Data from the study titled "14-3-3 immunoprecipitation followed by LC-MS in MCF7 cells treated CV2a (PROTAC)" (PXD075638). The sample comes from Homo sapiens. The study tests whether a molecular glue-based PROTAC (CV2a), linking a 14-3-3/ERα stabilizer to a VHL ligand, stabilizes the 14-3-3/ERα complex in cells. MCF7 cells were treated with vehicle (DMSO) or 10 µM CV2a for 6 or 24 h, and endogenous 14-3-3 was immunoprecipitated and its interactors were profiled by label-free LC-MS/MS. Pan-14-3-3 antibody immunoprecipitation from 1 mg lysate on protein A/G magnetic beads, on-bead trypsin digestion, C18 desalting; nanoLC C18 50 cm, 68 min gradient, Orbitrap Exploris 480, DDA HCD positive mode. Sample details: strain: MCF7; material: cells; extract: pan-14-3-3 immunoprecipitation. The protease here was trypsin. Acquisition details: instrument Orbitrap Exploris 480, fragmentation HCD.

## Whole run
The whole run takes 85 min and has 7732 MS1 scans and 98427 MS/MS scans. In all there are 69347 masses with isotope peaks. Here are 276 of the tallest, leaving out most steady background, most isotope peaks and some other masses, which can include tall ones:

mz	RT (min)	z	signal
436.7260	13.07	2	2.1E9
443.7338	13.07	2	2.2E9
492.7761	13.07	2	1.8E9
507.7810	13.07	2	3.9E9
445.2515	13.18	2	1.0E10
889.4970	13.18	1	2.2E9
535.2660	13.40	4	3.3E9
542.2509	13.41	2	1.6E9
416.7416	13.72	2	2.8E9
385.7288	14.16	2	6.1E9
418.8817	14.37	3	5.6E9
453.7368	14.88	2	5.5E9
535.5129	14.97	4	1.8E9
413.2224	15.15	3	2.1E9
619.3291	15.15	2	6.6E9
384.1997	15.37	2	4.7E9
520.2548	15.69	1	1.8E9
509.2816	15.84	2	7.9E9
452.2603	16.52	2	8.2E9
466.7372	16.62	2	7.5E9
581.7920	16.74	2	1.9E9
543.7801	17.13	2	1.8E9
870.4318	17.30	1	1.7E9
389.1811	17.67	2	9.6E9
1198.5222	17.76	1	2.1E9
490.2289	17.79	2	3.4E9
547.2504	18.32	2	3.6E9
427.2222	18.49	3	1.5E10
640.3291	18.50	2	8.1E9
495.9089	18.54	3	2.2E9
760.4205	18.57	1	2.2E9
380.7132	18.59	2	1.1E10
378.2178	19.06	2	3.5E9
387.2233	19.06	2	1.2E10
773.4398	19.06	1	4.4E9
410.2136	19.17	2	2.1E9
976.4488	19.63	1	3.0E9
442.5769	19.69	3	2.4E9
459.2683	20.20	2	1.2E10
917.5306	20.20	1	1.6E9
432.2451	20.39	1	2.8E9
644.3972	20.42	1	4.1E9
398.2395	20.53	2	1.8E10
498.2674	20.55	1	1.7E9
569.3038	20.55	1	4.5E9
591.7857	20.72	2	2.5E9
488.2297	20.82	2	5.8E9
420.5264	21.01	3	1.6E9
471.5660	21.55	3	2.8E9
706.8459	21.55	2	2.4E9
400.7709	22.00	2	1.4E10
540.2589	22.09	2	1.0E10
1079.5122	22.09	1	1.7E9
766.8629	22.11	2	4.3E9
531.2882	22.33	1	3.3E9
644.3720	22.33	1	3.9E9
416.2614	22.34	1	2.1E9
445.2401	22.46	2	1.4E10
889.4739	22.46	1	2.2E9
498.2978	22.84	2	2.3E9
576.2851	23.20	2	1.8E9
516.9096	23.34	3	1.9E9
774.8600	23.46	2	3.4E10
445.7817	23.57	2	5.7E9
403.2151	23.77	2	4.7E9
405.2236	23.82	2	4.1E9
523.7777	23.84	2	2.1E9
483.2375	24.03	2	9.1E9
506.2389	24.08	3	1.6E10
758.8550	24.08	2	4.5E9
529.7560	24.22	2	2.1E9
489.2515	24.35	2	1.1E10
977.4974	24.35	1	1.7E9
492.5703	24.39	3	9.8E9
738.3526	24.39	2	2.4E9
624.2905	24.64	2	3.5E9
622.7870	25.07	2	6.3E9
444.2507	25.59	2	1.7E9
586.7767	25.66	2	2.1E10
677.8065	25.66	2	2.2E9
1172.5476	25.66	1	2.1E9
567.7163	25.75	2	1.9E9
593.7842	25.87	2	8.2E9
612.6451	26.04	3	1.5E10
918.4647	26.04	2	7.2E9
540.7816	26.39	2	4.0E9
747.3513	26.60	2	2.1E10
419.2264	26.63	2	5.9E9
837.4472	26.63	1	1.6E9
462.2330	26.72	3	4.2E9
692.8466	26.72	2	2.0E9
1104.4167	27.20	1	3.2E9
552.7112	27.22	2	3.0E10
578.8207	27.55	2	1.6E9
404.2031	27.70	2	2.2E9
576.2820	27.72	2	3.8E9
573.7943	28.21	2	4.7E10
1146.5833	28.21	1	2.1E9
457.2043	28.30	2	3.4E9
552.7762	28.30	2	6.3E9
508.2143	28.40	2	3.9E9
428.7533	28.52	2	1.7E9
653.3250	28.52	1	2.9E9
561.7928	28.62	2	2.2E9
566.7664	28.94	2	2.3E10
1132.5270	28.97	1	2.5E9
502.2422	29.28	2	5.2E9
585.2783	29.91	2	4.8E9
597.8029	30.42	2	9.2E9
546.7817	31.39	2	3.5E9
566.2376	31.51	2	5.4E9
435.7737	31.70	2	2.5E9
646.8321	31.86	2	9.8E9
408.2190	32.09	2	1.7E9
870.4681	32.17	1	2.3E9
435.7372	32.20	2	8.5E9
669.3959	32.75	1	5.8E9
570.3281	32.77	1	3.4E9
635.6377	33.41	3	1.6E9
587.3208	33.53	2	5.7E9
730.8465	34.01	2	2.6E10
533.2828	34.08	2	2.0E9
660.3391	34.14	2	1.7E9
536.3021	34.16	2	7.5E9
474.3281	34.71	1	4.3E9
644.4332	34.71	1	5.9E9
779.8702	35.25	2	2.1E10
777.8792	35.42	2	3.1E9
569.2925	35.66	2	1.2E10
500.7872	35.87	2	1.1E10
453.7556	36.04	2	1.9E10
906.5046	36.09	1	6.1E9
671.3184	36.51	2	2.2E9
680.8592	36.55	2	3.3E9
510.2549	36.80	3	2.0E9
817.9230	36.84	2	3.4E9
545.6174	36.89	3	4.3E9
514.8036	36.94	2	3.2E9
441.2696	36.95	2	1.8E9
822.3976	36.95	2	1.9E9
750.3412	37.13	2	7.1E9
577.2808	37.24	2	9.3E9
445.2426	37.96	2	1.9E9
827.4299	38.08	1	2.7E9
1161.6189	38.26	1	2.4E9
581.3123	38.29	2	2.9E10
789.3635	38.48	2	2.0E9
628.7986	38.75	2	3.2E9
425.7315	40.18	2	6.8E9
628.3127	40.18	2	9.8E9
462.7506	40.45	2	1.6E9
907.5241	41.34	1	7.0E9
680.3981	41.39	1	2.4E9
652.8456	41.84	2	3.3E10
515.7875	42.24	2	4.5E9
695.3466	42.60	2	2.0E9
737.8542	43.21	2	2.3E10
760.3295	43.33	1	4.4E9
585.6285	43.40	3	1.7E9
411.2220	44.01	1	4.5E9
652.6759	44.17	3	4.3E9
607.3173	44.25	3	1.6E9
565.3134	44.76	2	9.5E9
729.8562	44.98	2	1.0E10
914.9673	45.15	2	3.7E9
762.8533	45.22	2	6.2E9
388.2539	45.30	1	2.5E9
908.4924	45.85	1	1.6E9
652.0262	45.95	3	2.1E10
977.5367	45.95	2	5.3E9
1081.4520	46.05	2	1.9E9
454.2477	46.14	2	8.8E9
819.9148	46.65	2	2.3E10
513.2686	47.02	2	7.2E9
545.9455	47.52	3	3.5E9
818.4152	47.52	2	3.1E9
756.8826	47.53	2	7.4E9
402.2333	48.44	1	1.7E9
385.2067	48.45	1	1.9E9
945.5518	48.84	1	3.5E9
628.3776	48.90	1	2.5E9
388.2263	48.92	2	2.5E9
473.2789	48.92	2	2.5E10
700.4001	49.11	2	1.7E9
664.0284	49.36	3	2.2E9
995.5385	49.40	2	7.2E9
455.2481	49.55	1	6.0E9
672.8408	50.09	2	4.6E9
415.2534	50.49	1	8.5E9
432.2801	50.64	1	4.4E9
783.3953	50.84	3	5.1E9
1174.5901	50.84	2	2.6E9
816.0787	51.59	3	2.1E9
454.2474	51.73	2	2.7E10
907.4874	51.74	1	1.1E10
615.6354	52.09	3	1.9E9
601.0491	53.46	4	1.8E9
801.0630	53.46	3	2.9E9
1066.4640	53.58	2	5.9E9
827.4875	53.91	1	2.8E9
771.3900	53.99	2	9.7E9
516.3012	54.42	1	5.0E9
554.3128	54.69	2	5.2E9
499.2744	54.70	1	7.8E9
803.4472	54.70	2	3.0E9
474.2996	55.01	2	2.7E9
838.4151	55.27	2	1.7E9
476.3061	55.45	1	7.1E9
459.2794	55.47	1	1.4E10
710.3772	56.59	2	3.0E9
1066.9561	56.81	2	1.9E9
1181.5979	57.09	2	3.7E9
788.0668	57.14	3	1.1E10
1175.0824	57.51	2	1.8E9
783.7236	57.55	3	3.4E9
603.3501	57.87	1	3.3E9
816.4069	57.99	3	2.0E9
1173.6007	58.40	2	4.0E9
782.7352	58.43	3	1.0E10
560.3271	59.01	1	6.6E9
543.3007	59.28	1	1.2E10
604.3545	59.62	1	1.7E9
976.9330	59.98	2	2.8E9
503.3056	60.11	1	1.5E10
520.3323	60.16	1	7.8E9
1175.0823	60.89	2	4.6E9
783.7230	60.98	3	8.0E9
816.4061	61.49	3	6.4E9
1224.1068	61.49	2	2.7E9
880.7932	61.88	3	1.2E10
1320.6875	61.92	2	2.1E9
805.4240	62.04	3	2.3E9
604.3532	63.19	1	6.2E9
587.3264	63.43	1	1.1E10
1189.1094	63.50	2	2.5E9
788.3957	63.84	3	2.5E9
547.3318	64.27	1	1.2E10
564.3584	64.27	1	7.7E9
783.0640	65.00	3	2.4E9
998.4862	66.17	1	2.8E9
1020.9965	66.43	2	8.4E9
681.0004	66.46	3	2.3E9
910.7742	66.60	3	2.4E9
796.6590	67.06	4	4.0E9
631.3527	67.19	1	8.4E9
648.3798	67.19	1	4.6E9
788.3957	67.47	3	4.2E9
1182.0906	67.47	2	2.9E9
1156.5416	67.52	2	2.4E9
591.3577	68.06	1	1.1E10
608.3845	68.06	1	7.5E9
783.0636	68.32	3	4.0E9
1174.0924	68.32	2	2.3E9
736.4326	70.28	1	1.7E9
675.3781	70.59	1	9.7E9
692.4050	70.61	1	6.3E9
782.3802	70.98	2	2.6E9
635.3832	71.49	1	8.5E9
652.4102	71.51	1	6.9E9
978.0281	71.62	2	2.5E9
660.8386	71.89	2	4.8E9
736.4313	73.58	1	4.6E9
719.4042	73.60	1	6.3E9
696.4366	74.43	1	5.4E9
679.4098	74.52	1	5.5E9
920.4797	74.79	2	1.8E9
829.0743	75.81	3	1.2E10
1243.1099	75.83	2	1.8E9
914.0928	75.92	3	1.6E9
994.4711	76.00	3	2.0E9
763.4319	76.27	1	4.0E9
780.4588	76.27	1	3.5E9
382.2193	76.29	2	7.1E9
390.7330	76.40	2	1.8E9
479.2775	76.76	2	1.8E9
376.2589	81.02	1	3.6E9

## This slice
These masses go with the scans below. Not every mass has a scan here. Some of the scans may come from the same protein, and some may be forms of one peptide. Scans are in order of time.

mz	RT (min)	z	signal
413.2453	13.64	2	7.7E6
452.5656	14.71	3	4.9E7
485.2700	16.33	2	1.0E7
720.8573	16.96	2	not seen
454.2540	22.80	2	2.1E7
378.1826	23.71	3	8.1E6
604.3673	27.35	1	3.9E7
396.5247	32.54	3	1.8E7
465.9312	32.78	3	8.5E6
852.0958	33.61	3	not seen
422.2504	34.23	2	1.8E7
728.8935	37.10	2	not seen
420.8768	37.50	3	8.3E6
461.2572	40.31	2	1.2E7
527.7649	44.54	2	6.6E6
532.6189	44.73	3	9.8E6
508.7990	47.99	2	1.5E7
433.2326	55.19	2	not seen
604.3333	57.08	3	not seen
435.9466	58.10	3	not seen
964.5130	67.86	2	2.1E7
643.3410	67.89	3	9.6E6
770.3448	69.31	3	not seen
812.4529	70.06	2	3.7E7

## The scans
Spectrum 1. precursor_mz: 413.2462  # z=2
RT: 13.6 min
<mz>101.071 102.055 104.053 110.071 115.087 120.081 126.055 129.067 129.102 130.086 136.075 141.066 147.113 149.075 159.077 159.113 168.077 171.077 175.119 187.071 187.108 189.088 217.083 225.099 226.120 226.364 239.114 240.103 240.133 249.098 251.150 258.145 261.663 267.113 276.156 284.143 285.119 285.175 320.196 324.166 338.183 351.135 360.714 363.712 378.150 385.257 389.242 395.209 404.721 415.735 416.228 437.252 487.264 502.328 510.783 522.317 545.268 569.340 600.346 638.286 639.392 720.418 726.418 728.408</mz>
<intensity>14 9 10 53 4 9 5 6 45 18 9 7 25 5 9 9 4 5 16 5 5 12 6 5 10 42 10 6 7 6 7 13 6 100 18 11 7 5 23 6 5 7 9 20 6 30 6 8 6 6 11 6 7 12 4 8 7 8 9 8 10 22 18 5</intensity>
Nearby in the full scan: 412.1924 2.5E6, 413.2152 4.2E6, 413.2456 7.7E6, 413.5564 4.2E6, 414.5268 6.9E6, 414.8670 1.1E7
Peptide call: VSHLIEK (confidence 99%)
From: Plakophilin-3 (PKP3, Q9Y446)
Labelled peaks: H immonium (110.07), y1-H2O+ (129.10), y1+ (147.11), y5++ (320.20), y6++ (363.71), y6+ (726.42), y2+ (276.16), y1-NH3+ (130.09), y2-H2O+ (258.15), y4+ (502.33), y5+ (639.39), a2+ (159.11), E immonium (102.06), y3+ (389.24), b3+ (324.17), b4+ (437.25), internal-SHL (338.18), b2+ (187.11)

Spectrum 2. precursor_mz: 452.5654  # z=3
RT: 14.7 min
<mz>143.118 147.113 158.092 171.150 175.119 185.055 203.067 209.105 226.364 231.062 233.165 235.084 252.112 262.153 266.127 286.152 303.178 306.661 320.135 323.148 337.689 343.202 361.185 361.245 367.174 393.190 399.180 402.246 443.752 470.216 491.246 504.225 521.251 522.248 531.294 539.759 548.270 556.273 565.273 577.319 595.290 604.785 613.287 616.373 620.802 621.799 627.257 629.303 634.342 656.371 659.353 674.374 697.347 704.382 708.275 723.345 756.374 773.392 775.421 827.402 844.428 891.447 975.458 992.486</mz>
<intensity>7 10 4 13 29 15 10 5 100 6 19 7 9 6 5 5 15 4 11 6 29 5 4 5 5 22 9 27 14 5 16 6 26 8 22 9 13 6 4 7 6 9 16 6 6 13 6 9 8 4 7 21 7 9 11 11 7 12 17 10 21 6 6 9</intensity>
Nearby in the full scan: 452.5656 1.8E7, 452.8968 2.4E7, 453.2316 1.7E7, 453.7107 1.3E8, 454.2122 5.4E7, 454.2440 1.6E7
Peptide call: LFNHANQEVQR (confidence 99%)
From: Plakophilin-3 (PKP3, Q9Y446)
Labelled peaks: y1+ (175.12), y3+ (402.25), y4+ (531.29), y7+ (844.43), a2+ (233.17), y10-NH3++ (613.29), y8++ (491.25), y2+ (303.18), y9++ (548.27), y10++ (621.80), y6+ (773.39), y7-NH3+ (827.40), y9-NH3++ (539.76), internal-FNH (399.18), y6-NH3+ (756.37), b6+ (697.35), y5+ (659.35), internal-NHA (323.15), internal-FNHA (470.22), y2-NH3+ (286.15), y1-NH3+ (158.09)

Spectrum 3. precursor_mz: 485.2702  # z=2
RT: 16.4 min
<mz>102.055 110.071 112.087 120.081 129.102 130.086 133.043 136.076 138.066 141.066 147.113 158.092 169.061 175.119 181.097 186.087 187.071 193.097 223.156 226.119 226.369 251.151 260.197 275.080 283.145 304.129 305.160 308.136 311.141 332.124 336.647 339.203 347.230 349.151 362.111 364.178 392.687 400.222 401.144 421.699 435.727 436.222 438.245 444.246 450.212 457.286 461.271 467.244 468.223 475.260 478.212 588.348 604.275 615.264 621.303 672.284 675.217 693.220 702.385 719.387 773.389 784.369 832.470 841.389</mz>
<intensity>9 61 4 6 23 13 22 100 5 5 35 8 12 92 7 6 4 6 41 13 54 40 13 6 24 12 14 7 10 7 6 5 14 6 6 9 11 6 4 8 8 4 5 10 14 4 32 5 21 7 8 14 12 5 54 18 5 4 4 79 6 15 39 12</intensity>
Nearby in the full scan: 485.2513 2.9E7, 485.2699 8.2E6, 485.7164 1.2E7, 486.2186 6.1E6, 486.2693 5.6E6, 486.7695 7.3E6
Peptide call: HLMITAQR (confidence 99%)
From: Intermembrane lipid transfer protein VPS13D (VPS13D, Q5THJ4)
Labelled peaks: y1+ (175.12), y6+ (719.39), H immonium (110.07), a2+ (223.16), b2+ (251.15), y7+ (832.47), y5+ (588.35), b3-H2O+ (364.18), y1-NH3+ (158.09), y4+ (475.26), R-NH3 immonium (112.09)
Apparently also in the isolation window: EGYC[+57.0215]NSLK [z=2] - y1+ (147.11), b2+ (187.07), y2+ (260.20), y3+ (347.23), y4+ (461.27), y5+ (621.30), y6+ (784.37), y7+ (841.39)

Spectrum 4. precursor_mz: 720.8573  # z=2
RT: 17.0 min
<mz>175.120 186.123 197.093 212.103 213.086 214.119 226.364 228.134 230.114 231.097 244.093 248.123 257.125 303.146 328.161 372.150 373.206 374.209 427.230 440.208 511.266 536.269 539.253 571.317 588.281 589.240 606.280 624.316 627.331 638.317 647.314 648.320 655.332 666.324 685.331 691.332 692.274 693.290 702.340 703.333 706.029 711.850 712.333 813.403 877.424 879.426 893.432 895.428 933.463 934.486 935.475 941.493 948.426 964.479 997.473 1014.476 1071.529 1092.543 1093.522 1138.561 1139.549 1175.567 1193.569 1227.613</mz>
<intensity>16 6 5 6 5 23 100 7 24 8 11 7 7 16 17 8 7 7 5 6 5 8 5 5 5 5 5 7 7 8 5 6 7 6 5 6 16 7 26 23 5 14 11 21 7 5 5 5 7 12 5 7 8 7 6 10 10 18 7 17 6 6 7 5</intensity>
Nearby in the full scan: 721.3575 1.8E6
Peptide call: DQQQKPLYHHF (confidence 99%)
From: Guanine nucleotide-binding protein subunit alpha-13 (GNA13, Q14344)
Labelled peaks: y6+ (813.40), b9+ (1138.56), y2+ (303.15), parent-H2O++ (711.85), parent-NH3++ (712.33), b2+ (244.09), b10++ (638.32), b3+ (372.15), y7+ (941.49), y3+ (440.21)

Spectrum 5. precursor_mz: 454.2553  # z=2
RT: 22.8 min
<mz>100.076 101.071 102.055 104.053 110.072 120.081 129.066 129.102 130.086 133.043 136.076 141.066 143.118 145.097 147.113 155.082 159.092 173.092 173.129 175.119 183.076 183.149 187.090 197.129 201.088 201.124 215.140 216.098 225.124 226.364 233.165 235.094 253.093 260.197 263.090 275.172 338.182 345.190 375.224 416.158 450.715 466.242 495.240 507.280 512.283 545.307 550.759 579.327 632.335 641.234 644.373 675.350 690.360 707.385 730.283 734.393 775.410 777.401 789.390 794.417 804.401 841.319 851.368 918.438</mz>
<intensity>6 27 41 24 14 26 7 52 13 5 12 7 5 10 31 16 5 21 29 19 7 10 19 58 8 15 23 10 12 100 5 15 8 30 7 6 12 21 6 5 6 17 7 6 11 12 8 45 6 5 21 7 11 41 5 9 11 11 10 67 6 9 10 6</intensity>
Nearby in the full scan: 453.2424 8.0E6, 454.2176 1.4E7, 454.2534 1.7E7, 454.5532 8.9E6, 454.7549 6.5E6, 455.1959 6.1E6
Peptide call: LSQLQYR (confidence 99%)
From: Intermembrane lipid transfer protein VPS13D (VPS13D, Q5THJ4)
Labelled peaks: y6+ (794.42), y4+ (579.33), y5+ (707.39), a2+ (173.13), Q immonium (101.07), y1+ (175.12), y3+ (466.24), b2+ (201.12), y2+ (338.18), Y immonium (136.08), y5-NH3+ (690.36)

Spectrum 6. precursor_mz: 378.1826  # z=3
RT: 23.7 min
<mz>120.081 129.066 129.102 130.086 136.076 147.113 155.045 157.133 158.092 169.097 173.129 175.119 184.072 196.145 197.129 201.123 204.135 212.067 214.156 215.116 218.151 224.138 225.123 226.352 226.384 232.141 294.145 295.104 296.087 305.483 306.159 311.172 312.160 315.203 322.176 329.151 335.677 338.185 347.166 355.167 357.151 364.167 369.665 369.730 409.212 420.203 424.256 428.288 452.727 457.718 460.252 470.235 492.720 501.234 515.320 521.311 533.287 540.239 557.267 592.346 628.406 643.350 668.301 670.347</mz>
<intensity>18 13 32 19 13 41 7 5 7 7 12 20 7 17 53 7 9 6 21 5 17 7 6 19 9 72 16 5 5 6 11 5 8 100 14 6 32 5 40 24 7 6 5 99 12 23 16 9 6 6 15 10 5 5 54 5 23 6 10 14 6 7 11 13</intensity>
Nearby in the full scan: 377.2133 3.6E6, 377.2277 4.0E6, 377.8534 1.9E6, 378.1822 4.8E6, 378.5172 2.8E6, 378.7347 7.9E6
Peptide call: NNSFHINMR (confidence 99%)
From: Intermembrane lipid transfer protein VPS13D (VPS13D, Q5THJ4)
Labelled peaks: y5++ (335.68), y3+ (420.20), y4+ (533.29), y1+ (175.12), F immonium (120.08), y5+ (670.35), y6++ (409.21), y2+ (306.16), y1-NH3+ (158.09), y7++ (452.73), b2-NH3+ (212.07), y8-NH3++ (501.23)
Apparently also in the isolation window: QISLPAK [z=2] - y1+ (147.11), y2+ (218.15), y3+ (315.20), y4+ (428.29), y5+ (515.32), y6+ (628.41)

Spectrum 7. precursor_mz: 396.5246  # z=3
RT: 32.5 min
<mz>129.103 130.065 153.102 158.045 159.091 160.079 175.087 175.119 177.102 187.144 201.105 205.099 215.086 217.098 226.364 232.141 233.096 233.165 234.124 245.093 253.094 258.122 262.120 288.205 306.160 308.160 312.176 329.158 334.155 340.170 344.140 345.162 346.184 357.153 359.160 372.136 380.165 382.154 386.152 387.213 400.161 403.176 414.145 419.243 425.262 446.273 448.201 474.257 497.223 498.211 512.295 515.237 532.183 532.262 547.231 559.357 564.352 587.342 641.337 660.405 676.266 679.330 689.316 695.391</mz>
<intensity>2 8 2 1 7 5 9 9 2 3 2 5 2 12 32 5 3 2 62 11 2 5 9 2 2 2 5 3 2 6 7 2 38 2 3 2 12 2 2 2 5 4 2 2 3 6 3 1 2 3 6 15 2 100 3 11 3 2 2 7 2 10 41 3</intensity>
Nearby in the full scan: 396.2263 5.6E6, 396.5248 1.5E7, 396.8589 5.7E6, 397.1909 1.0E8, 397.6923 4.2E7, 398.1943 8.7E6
Peptide call: HDFFESLHR (confidence 90%)
From: Intermembrane lipid transfer protein VPS13D (VPS13D, Q5THJ4)
Labelled peaks: y1+ (175.12), y4+ (512.30), y2+ (312.18), b3+ (400.16), b4+ (547.23), y3+ (425.26), b2+ (253.09), b6++ (382.15), b5+ (676.27), y5+ (641.34)

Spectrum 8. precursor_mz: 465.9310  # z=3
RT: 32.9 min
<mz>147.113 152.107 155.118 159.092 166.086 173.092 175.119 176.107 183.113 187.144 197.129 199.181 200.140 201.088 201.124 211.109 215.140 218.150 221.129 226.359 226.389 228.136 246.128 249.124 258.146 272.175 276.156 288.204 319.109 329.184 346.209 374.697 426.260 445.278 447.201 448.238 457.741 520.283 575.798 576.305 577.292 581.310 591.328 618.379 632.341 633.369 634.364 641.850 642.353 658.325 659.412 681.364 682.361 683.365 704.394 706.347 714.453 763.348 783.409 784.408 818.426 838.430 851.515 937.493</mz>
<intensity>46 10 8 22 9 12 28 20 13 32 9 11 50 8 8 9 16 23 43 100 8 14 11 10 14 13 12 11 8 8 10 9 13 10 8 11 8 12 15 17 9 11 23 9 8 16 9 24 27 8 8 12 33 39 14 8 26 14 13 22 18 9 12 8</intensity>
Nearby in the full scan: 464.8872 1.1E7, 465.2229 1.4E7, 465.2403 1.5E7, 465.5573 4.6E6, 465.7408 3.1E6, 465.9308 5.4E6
Peptide call: LTC[+57.0215]GLHGLVVQAK (confidence 99%)
From: Intermembrane lipid transfer protein VPS13D (VPS13D, Q5THJ4)
Labelled peaks: y2-H2O+ (200.14), y1+ (147.11), a2+ (187.14), y12++ iso1 (642.35), y7+ (714.45), y12++ (641.85), y2+ (218.15), y11++ (591.33), b2+ (215.14), y8++ (426.26), y8+ (851.52), b11-NH3++ (581.31), y3+ (346.21), y4+ (445.28), b2-H2O+ (197.13), y3-NH3+ (329.18), internal-TC[+57.0215]G (319.11), y2-NH3+ (201.12)

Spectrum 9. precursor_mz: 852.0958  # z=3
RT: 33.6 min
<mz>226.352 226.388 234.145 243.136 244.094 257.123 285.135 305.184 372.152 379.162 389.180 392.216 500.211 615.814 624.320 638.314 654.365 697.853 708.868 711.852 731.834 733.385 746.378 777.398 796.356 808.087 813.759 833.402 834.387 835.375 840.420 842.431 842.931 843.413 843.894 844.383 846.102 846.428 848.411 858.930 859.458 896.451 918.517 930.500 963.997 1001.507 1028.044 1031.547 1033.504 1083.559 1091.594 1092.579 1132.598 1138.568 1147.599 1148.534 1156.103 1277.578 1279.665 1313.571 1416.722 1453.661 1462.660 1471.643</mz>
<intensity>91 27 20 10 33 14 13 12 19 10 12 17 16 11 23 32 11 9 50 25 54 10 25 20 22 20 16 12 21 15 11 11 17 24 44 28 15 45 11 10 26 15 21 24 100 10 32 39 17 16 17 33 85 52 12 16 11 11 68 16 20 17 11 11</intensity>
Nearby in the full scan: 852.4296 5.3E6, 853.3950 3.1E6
Against scan 4, the neutral mass is about 1113.57 Da heavier. Recurring here: scan 4's b2+, b3+, b9+ and b10++. Shifted by that mass: that scan's y2+ to 1416.72 (y12+ here).
Peptide call: DQQQKPLYHHFTTAINTENIR (confidence 99%)
From: Guanine nucleotide-binding protein subunit alpha-13 (GNA13, Q14344)
Labelled peaks: y16++ (964.00), y10+ (1132.60), y11+ (1279.67), b9+ (1138.57), y12++ (708.87), parent-NH3+++ (846.43), y9+ (1031.55), b2+ (244.09), y17++ (1028.04), b10++ (638.31), y7+ (859.46), b11++ (711.85), y6+ (746.38), y8+ (930.50), y13++ (777.40), y12+ (1416.72), b3+ (372.15), b4+ (500.21), y18-NH3++ (1083.56), y20+++ (813.76), parent-H2O+++ (846.10), b15-NH3++ (896.45), internal-QQ (257.12), internal-HF (285.14), y19-NH3++ (1147.60), y19++ (1156.10), b14++ (848.41), y7-NH3+ (842.43), b8+ (1001.51), y14++ (858.93)

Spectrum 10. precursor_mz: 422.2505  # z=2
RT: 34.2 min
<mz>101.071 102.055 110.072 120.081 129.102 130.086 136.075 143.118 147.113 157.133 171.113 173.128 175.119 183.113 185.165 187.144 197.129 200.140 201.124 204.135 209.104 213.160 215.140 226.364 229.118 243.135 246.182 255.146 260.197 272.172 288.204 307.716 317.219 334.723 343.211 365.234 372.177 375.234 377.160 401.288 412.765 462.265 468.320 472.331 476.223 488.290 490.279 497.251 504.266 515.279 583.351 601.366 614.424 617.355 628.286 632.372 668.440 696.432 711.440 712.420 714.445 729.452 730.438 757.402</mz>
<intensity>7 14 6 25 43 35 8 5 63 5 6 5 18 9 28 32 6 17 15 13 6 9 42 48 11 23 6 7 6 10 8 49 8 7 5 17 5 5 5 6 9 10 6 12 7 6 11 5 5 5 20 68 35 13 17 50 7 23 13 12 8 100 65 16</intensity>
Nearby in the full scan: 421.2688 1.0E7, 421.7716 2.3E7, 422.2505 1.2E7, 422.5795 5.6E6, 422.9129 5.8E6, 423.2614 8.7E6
Peptide call: LEEALLR (confidence 60%)
Labelled peaks: y5+ (601.37), a2+ (215.14), b2+ (243.14), y5-H2O+ (583.35), y1+ (175.12), E immonium (102.06), y4+ (472.33), y2+ (288.20), y3+ (401.29), b3+ (372.18)

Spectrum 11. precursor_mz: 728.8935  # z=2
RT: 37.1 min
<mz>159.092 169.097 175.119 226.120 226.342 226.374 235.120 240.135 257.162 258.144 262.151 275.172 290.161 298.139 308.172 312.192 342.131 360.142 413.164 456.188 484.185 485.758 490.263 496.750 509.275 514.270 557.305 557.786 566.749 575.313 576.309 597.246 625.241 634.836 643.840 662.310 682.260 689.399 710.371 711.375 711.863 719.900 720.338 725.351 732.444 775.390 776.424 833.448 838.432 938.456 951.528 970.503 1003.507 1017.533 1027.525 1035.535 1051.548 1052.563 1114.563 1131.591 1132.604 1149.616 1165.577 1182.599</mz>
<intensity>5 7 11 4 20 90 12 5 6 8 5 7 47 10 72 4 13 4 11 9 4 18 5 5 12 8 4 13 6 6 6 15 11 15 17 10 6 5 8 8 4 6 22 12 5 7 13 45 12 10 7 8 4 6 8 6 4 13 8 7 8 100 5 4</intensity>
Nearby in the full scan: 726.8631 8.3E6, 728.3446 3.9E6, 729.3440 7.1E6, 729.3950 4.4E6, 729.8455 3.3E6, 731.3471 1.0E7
Peptide call: GIHPTIISESFQK (confidence 99%)
From: T-complex protein 1 subunit delta (CCT4, P50991)
Labelled peaks: y10+ (1149.62), b3+ (308.17), b3-H2O+ (290.16), y11++ (643.84), y11-H2O++ (634.84), y9+ (1052.56), y6+ (725.35), y4+ (509.28), y7+ (838.43), internal-HP (235.12), y2-NH3+ (258.14), y10-NH3+ (1132.60), y2+ (275.17), y10-H2O+ (1131.59), y8+ (951.53), b10-H2O+ (1017.53), b10+ (1035.54), y10++ (575.31), y2-H2O+ (257.16), parent-H2O++ (719.90), b7+ (732.44), internal-PTI (312.19)

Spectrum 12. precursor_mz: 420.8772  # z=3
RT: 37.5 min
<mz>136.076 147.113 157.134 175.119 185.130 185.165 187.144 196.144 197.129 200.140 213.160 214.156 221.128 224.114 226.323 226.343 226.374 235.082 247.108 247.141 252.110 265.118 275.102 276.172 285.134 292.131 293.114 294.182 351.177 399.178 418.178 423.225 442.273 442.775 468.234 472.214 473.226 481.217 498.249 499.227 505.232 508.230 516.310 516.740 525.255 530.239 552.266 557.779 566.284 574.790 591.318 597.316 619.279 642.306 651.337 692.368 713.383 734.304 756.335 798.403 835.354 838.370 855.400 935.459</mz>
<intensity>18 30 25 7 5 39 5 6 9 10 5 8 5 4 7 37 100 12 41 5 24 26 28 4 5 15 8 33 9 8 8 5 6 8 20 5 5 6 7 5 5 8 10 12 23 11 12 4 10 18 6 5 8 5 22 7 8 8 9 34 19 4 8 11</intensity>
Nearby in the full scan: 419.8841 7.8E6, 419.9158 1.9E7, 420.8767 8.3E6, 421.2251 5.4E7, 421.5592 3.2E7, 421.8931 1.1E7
Peptide call: ALQITDFC[+57.0215]HR (confidence 90%)
From: Intermembrane lipid transfer protein VPS13D (VPS13D, Q5THJ4)
Labelled peaks: a2+ (157.13), y6+ (835.35), y8-NH3++ (530.24), y5+ (734.30), y6++ (418.18), y4+ (619.28), y1+ (175.12), b2+ (185.13), y3+ (472.21)
Apparently also in the isolation window: LVNHFVEEFK [z=3] - y1+ (147.11), b2+ (213.16), y2+ (294.18), y3+ (423.23), y4+ (552.27), y5+ (651.34), y6+ (798.40), y7+ (935.46)

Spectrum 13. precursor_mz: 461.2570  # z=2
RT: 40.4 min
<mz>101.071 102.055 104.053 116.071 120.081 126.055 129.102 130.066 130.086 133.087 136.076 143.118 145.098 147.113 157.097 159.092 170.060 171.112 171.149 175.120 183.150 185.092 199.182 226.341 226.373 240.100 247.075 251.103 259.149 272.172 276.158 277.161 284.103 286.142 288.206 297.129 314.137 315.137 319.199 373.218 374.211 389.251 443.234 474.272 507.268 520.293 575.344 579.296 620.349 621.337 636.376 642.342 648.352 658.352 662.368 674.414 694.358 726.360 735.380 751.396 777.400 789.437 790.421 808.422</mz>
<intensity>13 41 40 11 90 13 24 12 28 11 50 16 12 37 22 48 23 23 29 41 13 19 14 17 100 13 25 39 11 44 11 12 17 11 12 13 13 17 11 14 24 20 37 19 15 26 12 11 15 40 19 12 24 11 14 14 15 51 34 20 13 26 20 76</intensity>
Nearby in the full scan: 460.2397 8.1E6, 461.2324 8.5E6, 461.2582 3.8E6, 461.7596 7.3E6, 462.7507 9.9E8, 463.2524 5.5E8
Peptide call: IGDFGLATK (confidence 99%)
From: Serine/threonine-protein kinase PLK1 (PLK1, P53350)
Labelled peaks: F immonium (120.08), y8+ (808.42), y1+ (147.11), y1-NH3+ (130.09), y1-H2O+ (129.10), b2+ (171.11), y7+ (751.40), y8-H2O+ (790.42), y6+ (636.38), a2+ (143.12), b3+ (286.14), y3+ (319.20)

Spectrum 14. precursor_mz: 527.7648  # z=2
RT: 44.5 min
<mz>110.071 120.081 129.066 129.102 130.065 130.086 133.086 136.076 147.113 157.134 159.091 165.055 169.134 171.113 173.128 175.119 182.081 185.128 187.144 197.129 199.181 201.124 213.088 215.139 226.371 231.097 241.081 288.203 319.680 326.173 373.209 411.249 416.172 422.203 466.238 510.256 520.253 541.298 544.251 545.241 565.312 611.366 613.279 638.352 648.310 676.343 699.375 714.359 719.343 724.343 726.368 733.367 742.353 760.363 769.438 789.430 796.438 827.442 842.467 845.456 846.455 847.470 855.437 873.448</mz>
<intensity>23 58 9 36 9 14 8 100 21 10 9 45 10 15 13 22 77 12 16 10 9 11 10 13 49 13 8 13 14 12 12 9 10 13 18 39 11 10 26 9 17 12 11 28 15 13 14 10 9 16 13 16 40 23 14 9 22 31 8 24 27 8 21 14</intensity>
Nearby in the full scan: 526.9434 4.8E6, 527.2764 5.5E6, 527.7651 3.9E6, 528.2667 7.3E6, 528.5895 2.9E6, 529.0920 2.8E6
Peptide call: EEFRPTIY (confidence 60%)
From: Guanine nucleotide-binding protein subunit alpha-13 (GNA13, Q14344), if the peptide is right
Labelled peaks: Y immonium (136.08), y1+ (182.08), F immonium (120.08), b6-H2O+ (742.35), b4-H2O+ (544.25), a7+ (845.46), b6+ (760.36), y6+ (796.44), b7-H2O+ (855.44), b7+ (873.45), a2+ (231.10), b4-NH3+ (545.24), b2-H2O+ (241.08)

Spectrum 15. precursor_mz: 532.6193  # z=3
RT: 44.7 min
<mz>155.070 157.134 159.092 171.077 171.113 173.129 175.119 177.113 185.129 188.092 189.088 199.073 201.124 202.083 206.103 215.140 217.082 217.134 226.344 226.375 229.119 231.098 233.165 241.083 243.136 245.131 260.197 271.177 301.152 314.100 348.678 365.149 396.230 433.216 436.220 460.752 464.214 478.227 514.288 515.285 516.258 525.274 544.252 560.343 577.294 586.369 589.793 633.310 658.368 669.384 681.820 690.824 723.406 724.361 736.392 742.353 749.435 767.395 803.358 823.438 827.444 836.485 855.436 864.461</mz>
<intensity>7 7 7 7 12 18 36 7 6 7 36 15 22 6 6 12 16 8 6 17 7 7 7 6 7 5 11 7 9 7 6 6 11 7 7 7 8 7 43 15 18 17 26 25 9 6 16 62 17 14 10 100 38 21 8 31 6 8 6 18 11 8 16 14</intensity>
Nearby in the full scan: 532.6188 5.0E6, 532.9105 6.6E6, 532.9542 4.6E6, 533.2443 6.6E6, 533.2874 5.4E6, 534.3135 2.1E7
Peptide call: EEFRPTIYSNVIK (confidence 90%)
From: Guanine nucleotide-binding protein subunit alpha-13 (GNA13, Q14344)
Labelled peaks: y6+ (723.41), b6-H2O+ (742.35), b4-H2O+ (544.25), y5+ (560.34), b7-H2O+ (855.44), y11++ (669.38), y2+ (260.20), internal-SNV (301.15), y7+ (836.49), internal-YSNV (464.21), internal-IYSN (478.23), a2+ (231.10), b2-H2O+ (241.08), internal-YSN (365.15)

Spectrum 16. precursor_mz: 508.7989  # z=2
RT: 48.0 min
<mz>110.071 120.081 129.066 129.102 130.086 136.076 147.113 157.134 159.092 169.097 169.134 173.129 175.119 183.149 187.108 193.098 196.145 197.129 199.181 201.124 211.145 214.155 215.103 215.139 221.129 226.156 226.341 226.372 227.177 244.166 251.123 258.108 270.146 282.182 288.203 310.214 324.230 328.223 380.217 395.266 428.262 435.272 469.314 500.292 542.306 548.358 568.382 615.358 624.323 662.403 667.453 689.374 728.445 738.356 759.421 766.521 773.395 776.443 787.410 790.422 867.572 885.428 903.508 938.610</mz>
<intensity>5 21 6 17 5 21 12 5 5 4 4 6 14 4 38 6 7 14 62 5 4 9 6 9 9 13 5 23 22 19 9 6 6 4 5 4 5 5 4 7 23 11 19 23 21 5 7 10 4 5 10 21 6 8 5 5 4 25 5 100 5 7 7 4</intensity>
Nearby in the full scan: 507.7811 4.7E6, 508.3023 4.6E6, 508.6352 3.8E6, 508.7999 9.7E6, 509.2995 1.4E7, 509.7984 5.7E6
Peptide call: LITFNPVGR (confidence 99%)
From: Protein virilizer homolog (VIRMA, Q69YN4)
Labelled peaks: y7+ (790.42), a2+ (199.18), y4+ (428.26), b2+ (227.18), y5+ (542.31), y6+ (689.37), F immonium (120.08), internal-PV (197.13), y1+ (175.12), internal-IT (215.14), y8+ (903.51), b3+ (328.22), y7-NH3+ (773.40), internal-PV-CO (169.13), b3-H2O+ (310.21)

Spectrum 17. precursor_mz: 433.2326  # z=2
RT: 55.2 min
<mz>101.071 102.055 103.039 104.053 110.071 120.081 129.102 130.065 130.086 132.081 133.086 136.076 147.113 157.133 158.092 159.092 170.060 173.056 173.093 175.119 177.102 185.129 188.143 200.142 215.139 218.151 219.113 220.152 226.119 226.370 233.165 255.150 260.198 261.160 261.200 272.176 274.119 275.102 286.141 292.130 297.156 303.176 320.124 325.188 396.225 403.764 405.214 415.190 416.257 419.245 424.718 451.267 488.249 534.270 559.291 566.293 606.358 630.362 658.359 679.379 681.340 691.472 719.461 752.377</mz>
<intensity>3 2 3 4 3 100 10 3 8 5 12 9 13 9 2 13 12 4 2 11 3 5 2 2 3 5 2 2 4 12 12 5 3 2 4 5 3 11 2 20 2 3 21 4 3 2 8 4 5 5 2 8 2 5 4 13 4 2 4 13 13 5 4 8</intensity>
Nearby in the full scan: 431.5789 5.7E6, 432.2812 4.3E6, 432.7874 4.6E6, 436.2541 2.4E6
Peptide call: LAFDIMR (confidence 99%)
From: Histone-lysine N-methyltransferase SMYD3 (SMYD3, Q9H7B4)
Labelled peaks: F immonium (120.08), y5+ (681.34), y1+ (175.12), a2+ (157.13), y6+ (752.38), y4+ (534.27), y3+ (419.25), b2+ (185.13), M immonium (104.05), parent-NH3++ (424.72), y1-NH3+ (158.09)

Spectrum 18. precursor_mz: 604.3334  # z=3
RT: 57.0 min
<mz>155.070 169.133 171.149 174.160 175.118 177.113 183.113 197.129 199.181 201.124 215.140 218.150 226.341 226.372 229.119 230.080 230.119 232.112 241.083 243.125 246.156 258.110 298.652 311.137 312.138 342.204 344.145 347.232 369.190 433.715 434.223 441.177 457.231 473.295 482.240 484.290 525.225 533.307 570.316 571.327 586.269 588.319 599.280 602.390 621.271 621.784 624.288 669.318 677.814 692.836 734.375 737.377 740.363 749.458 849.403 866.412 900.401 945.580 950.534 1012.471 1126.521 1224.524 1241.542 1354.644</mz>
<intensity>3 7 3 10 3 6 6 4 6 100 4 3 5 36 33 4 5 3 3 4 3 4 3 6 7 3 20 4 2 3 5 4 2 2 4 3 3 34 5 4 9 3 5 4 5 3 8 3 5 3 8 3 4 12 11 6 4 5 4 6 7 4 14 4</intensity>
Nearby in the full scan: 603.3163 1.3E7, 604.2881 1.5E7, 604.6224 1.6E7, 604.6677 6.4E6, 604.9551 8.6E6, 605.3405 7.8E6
Peptide call: SHHYVLEPVFASALLK (confidence 90%)
From: Intermembrane lipid transfer protein VPS13D (VPS13D, Q5THJ4)
Labelled peaks: b3-H2O+ (344.15), y7+ (749.46), b5+ (624.29), b7+ (866.41), y9+ (945.58), y6+ (602.39), b8++ (482.24), b7++ (433.72), b4+ (525.23), b6+ (737.38), y9++ (473.30), b6++ (369.19)

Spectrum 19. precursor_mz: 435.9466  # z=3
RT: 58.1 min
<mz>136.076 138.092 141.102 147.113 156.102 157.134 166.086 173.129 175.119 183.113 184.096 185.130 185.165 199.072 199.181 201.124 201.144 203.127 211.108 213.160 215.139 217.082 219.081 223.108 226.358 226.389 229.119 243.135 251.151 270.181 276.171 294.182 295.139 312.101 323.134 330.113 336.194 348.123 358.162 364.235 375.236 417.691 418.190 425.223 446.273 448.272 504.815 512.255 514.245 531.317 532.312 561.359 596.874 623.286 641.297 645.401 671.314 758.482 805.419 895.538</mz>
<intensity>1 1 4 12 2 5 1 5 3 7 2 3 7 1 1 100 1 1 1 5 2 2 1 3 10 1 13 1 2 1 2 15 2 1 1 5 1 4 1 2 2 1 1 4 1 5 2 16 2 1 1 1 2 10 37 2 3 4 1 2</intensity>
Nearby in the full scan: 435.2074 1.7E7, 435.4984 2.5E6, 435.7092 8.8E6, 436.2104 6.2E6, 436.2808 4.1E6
Peptide call: LAILHLINGTIK (confidence 99%)
From: Protein virilizer homolog (VIRMA, Q69YN4)
Labelled peaks: y4-NH3++ (201.12), y1+ (147.11), y8++ (448.27), a2+ (157.13), y7+ (758.48), b2+ (185.13), y11++ (596.87), y6+ (645.40), y8+ (895.54), y9++ (504.82), internal-TI (215.14), internal-LH (251.15), internal-ILH (364.24), y10++ (561.36), y5+ (532.31)
Apparently also in the isolation window: DLESMFK [z=2] - b2+ (229.12), y2+ (294.18), b3+ (358.16), y3+ (425.22), y4+ (512.26), y5+ (641.30)

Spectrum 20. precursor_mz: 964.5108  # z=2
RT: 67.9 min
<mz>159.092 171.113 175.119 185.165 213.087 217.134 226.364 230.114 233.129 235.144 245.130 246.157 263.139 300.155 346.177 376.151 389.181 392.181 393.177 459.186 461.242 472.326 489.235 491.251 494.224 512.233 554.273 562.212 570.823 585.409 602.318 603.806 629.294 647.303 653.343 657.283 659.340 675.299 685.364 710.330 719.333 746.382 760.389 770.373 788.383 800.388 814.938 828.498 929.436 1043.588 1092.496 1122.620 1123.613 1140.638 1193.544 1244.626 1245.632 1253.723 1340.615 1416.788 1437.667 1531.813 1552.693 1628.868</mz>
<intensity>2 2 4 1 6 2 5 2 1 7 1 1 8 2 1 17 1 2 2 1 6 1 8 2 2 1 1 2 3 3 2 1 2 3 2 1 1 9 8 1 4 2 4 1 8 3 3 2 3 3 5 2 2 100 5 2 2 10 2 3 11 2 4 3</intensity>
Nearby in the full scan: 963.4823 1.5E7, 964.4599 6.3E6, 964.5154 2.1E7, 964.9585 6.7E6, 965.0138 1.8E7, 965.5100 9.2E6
Peptide call: LGEPDYIPSQQDILLAR (confidence 99%)
From: Guanine nucleotide-binding protein subunit alpha-13 (GNA13, Q14344)
Labelled peaks: y10+ (1140.64), internal-PDY (376.15), y11+ (1253.72), b6+ (675.30), b7+ (788.38), internal-PDYI (489.24), internal-PD (213.09), internal-YIPS (461.24), a7+ (760.39), y1+ (175.12), y12+ (1416.79), y14+ (1628.87), y14++ (814.94), y9+ (1043.59), a6+ (647.30), y5+ (585.41), y10++ (570.82), b3+ (300.16), internal-DYI (392.18), b2+ (171.11), y10-NH3+ (1123.61), y13+ (1531.81), y10-H2O+ (1122.62), y7+ (828.50), b5-H2O+ (494.22), y2+ (246.16), b5+ (512.23), b6-H2O+ (657.28), internal-SQQD (459.19), y4+ (472.33), b7-H2O+ (770.37)

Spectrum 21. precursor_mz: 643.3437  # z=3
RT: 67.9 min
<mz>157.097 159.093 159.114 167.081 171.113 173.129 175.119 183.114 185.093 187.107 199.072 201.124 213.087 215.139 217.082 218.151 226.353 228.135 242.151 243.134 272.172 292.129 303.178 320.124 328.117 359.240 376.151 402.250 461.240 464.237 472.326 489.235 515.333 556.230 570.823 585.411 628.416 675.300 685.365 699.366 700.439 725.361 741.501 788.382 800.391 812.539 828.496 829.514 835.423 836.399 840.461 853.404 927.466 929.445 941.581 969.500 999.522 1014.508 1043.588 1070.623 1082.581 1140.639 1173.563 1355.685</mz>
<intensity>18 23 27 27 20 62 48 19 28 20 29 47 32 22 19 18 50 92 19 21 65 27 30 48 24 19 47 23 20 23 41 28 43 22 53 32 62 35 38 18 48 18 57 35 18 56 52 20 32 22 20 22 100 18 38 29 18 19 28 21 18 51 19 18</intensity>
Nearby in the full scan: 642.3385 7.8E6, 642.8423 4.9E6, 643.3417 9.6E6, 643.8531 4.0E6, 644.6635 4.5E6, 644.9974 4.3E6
The same neutral mass as scan 20, in a different charge state and at about the same time. The peaks in common include that scan's b7+, y1+, y4+, y5+, y7+, y9+, y10+ and y10++.
Peptide call: LGEPDYIPSQQDILLAR (confidence 99%)
From: Guanine nucleotide-binding protein subunit alpha-13 (GNA13, Q14344)
Labelled peaks: y10++ (570.82), y7+ (828.50), y10+ (1140.64), y6+ (700.44), y1+ (175.12), internal-PDY (376.15), y4+ (472.33), b6+ (675.30), b7+ (788.38), y5+ (585.41), y9+ (1043.59), internal-PDYI (489.24), b2+ (171.11), internal-YIPS (461.24), y3+ (359.24)

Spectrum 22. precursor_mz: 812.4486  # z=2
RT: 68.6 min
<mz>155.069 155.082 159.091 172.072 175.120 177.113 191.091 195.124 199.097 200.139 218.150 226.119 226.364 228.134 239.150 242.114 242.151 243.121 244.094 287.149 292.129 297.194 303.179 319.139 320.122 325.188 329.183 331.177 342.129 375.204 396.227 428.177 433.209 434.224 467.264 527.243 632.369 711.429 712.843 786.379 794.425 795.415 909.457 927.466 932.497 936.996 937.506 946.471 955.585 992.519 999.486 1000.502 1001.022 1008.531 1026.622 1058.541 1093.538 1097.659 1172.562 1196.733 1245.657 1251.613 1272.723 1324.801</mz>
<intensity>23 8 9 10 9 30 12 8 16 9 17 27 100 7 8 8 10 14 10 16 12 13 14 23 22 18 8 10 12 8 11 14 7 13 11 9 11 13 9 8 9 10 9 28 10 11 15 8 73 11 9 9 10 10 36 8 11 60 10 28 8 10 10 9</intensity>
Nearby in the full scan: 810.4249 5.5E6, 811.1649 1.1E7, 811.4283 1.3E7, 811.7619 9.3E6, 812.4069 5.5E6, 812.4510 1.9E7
Peptide call: DSPGAVAAPLISGVEIK (confidence 90%)
From: Intermembrane lipid transfer protein VPS13D (VPS13D, Q5THJ4)
Labelled peaks: y9+ (955.59), y11+ (1097.66), y10+ (1026.62), y12+ (1196.73), internal-PGA (226.12), internal-PGAV (325.19), b5+ (428.18), y15++ (711.43), internal-PGAVAA (467.26), y6+ (632.37), internal-PGAVA (396.23), internal-AVA (242.15), y14+ (1324.80), b6+ (527.24), internal-SPG (242.11), internal-GAV (228.13)

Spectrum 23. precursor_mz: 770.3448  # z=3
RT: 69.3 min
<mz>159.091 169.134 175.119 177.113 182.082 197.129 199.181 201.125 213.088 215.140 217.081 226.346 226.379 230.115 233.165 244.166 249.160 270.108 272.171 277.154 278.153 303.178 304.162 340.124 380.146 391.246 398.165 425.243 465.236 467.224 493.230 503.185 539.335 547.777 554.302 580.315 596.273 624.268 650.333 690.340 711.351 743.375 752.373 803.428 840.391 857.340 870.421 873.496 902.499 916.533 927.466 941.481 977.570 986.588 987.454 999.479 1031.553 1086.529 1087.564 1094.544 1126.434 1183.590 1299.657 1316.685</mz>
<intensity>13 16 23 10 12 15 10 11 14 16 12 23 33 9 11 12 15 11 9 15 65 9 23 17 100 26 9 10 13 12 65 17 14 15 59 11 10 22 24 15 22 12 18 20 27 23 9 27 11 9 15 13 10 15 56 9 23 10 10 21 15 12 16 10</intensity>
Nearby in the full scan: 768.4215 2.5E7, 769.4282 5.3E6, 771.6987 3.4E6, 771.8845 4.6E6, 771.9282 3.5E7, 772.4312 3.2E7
Peptide call: SDHYPAADPDGPVFEMLYER (confidence 99%)
From: Intermembrane lipid transfer protein VPS13D (VPS13D, Q5THJ4)
Labelled peaks: y7+ (987.45), y6+ (840.39), y1+ (175.12), y2+ (304.16), b8+ (857.34), y5+ (711.35), b3+ (340.12), b4+ (503.19), b11+ (1126.43), y3+ (467.22), y9+ (1183.59), y4+ (580.32), internal-PDG (270.11), y8+ (1086.53)

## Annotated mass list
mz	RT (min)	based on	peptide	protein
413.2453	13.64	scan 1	VSHLIEK	PKP3
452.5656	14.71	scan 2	LFNHANQEVQR	PKP3
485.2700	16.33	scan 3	HLMITAQR	VPS13D
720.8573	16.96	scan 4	DQQQKPLYHHF	GNA13
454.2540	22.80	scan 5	LSQLQYR	VPS13D
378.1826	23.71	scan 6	NNSFHINMR	VPS13D
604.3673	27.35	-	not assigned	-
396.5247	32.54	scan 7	HDFFESLHR	VPS13D
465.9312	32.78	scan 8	LTC[+57.0215]GLHGLVVQAK	VPS13D
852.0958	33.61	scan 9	DQQQKPLYHHFTTAINTENIR	GNA13
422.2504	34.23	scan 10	LEEALLR (uncertain)	-
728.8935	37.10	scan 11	GIHPTIISESFQK	CCT4
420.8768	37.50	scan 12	ALQITDFC[+57.0215]HR	VPS13D
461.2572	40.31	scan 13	IGDFGLATK	PLK1
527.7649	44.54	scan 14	EEFRPTIY (uncertain)	GNA13, if the peptide is right
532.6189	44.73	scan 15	EEFRPTIYSNVIK	GNA13
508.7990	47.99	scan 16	LITFNPVGR	VIRMA
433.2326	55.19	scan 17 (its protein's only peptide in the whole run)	LAFDIMR	SMYD3 (rests on one peptide)
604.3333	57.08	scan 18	SHHYVLEPVFASALLK	VPS13D
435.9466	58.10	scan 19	LAILHLINGTIK	VIRMA
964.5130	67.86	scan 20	LGEPDYIPSQQDILLAR	GNA13
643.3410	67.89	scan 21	LGEPDYIPSQQDILLAR	GNA13
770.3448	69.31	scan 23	SDHYPAADPDGPVFEMLYER	VPS13D
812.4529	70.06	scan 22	DSPGAVAAPLISGVEIK	VPS13D

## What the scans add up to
- Scans 1 and 2: 2 peptides of Plakophilin-3 (PKP3, Q9Y446). These scans cover residues 369-379 and 697-703 of its 797 residues.
- Scans 3, 5, 6, 7, 8, 12, 18, 22 and 23: 9 peptides of Intermembrane lipid transfer protein VPS13D (VPS13D, Q5THJ4). These scans cover residues 234-249, 278-284, 596-615, 1473-1481, 2691-2707, 3475-3483, 3720-3732, 3788-3797 and 3929-3936 of its 4388 residues.
- Scans 4, 9, 15, 20 and 21: 4 peptides of Guanine nucleotide-binding protein subunit alpha-13 (GNA13, Q14344). These scans cover residues 82-94, 184-200 and 336-356 of its 377 residues. Scan 14 may belong here too.
- Scans 16 and 19: 2 peptides of Protein virilizer homolog (VIRMA, Q69YN4). These scans cover residues 801-809 and 1240-1251 of its 1812 residues.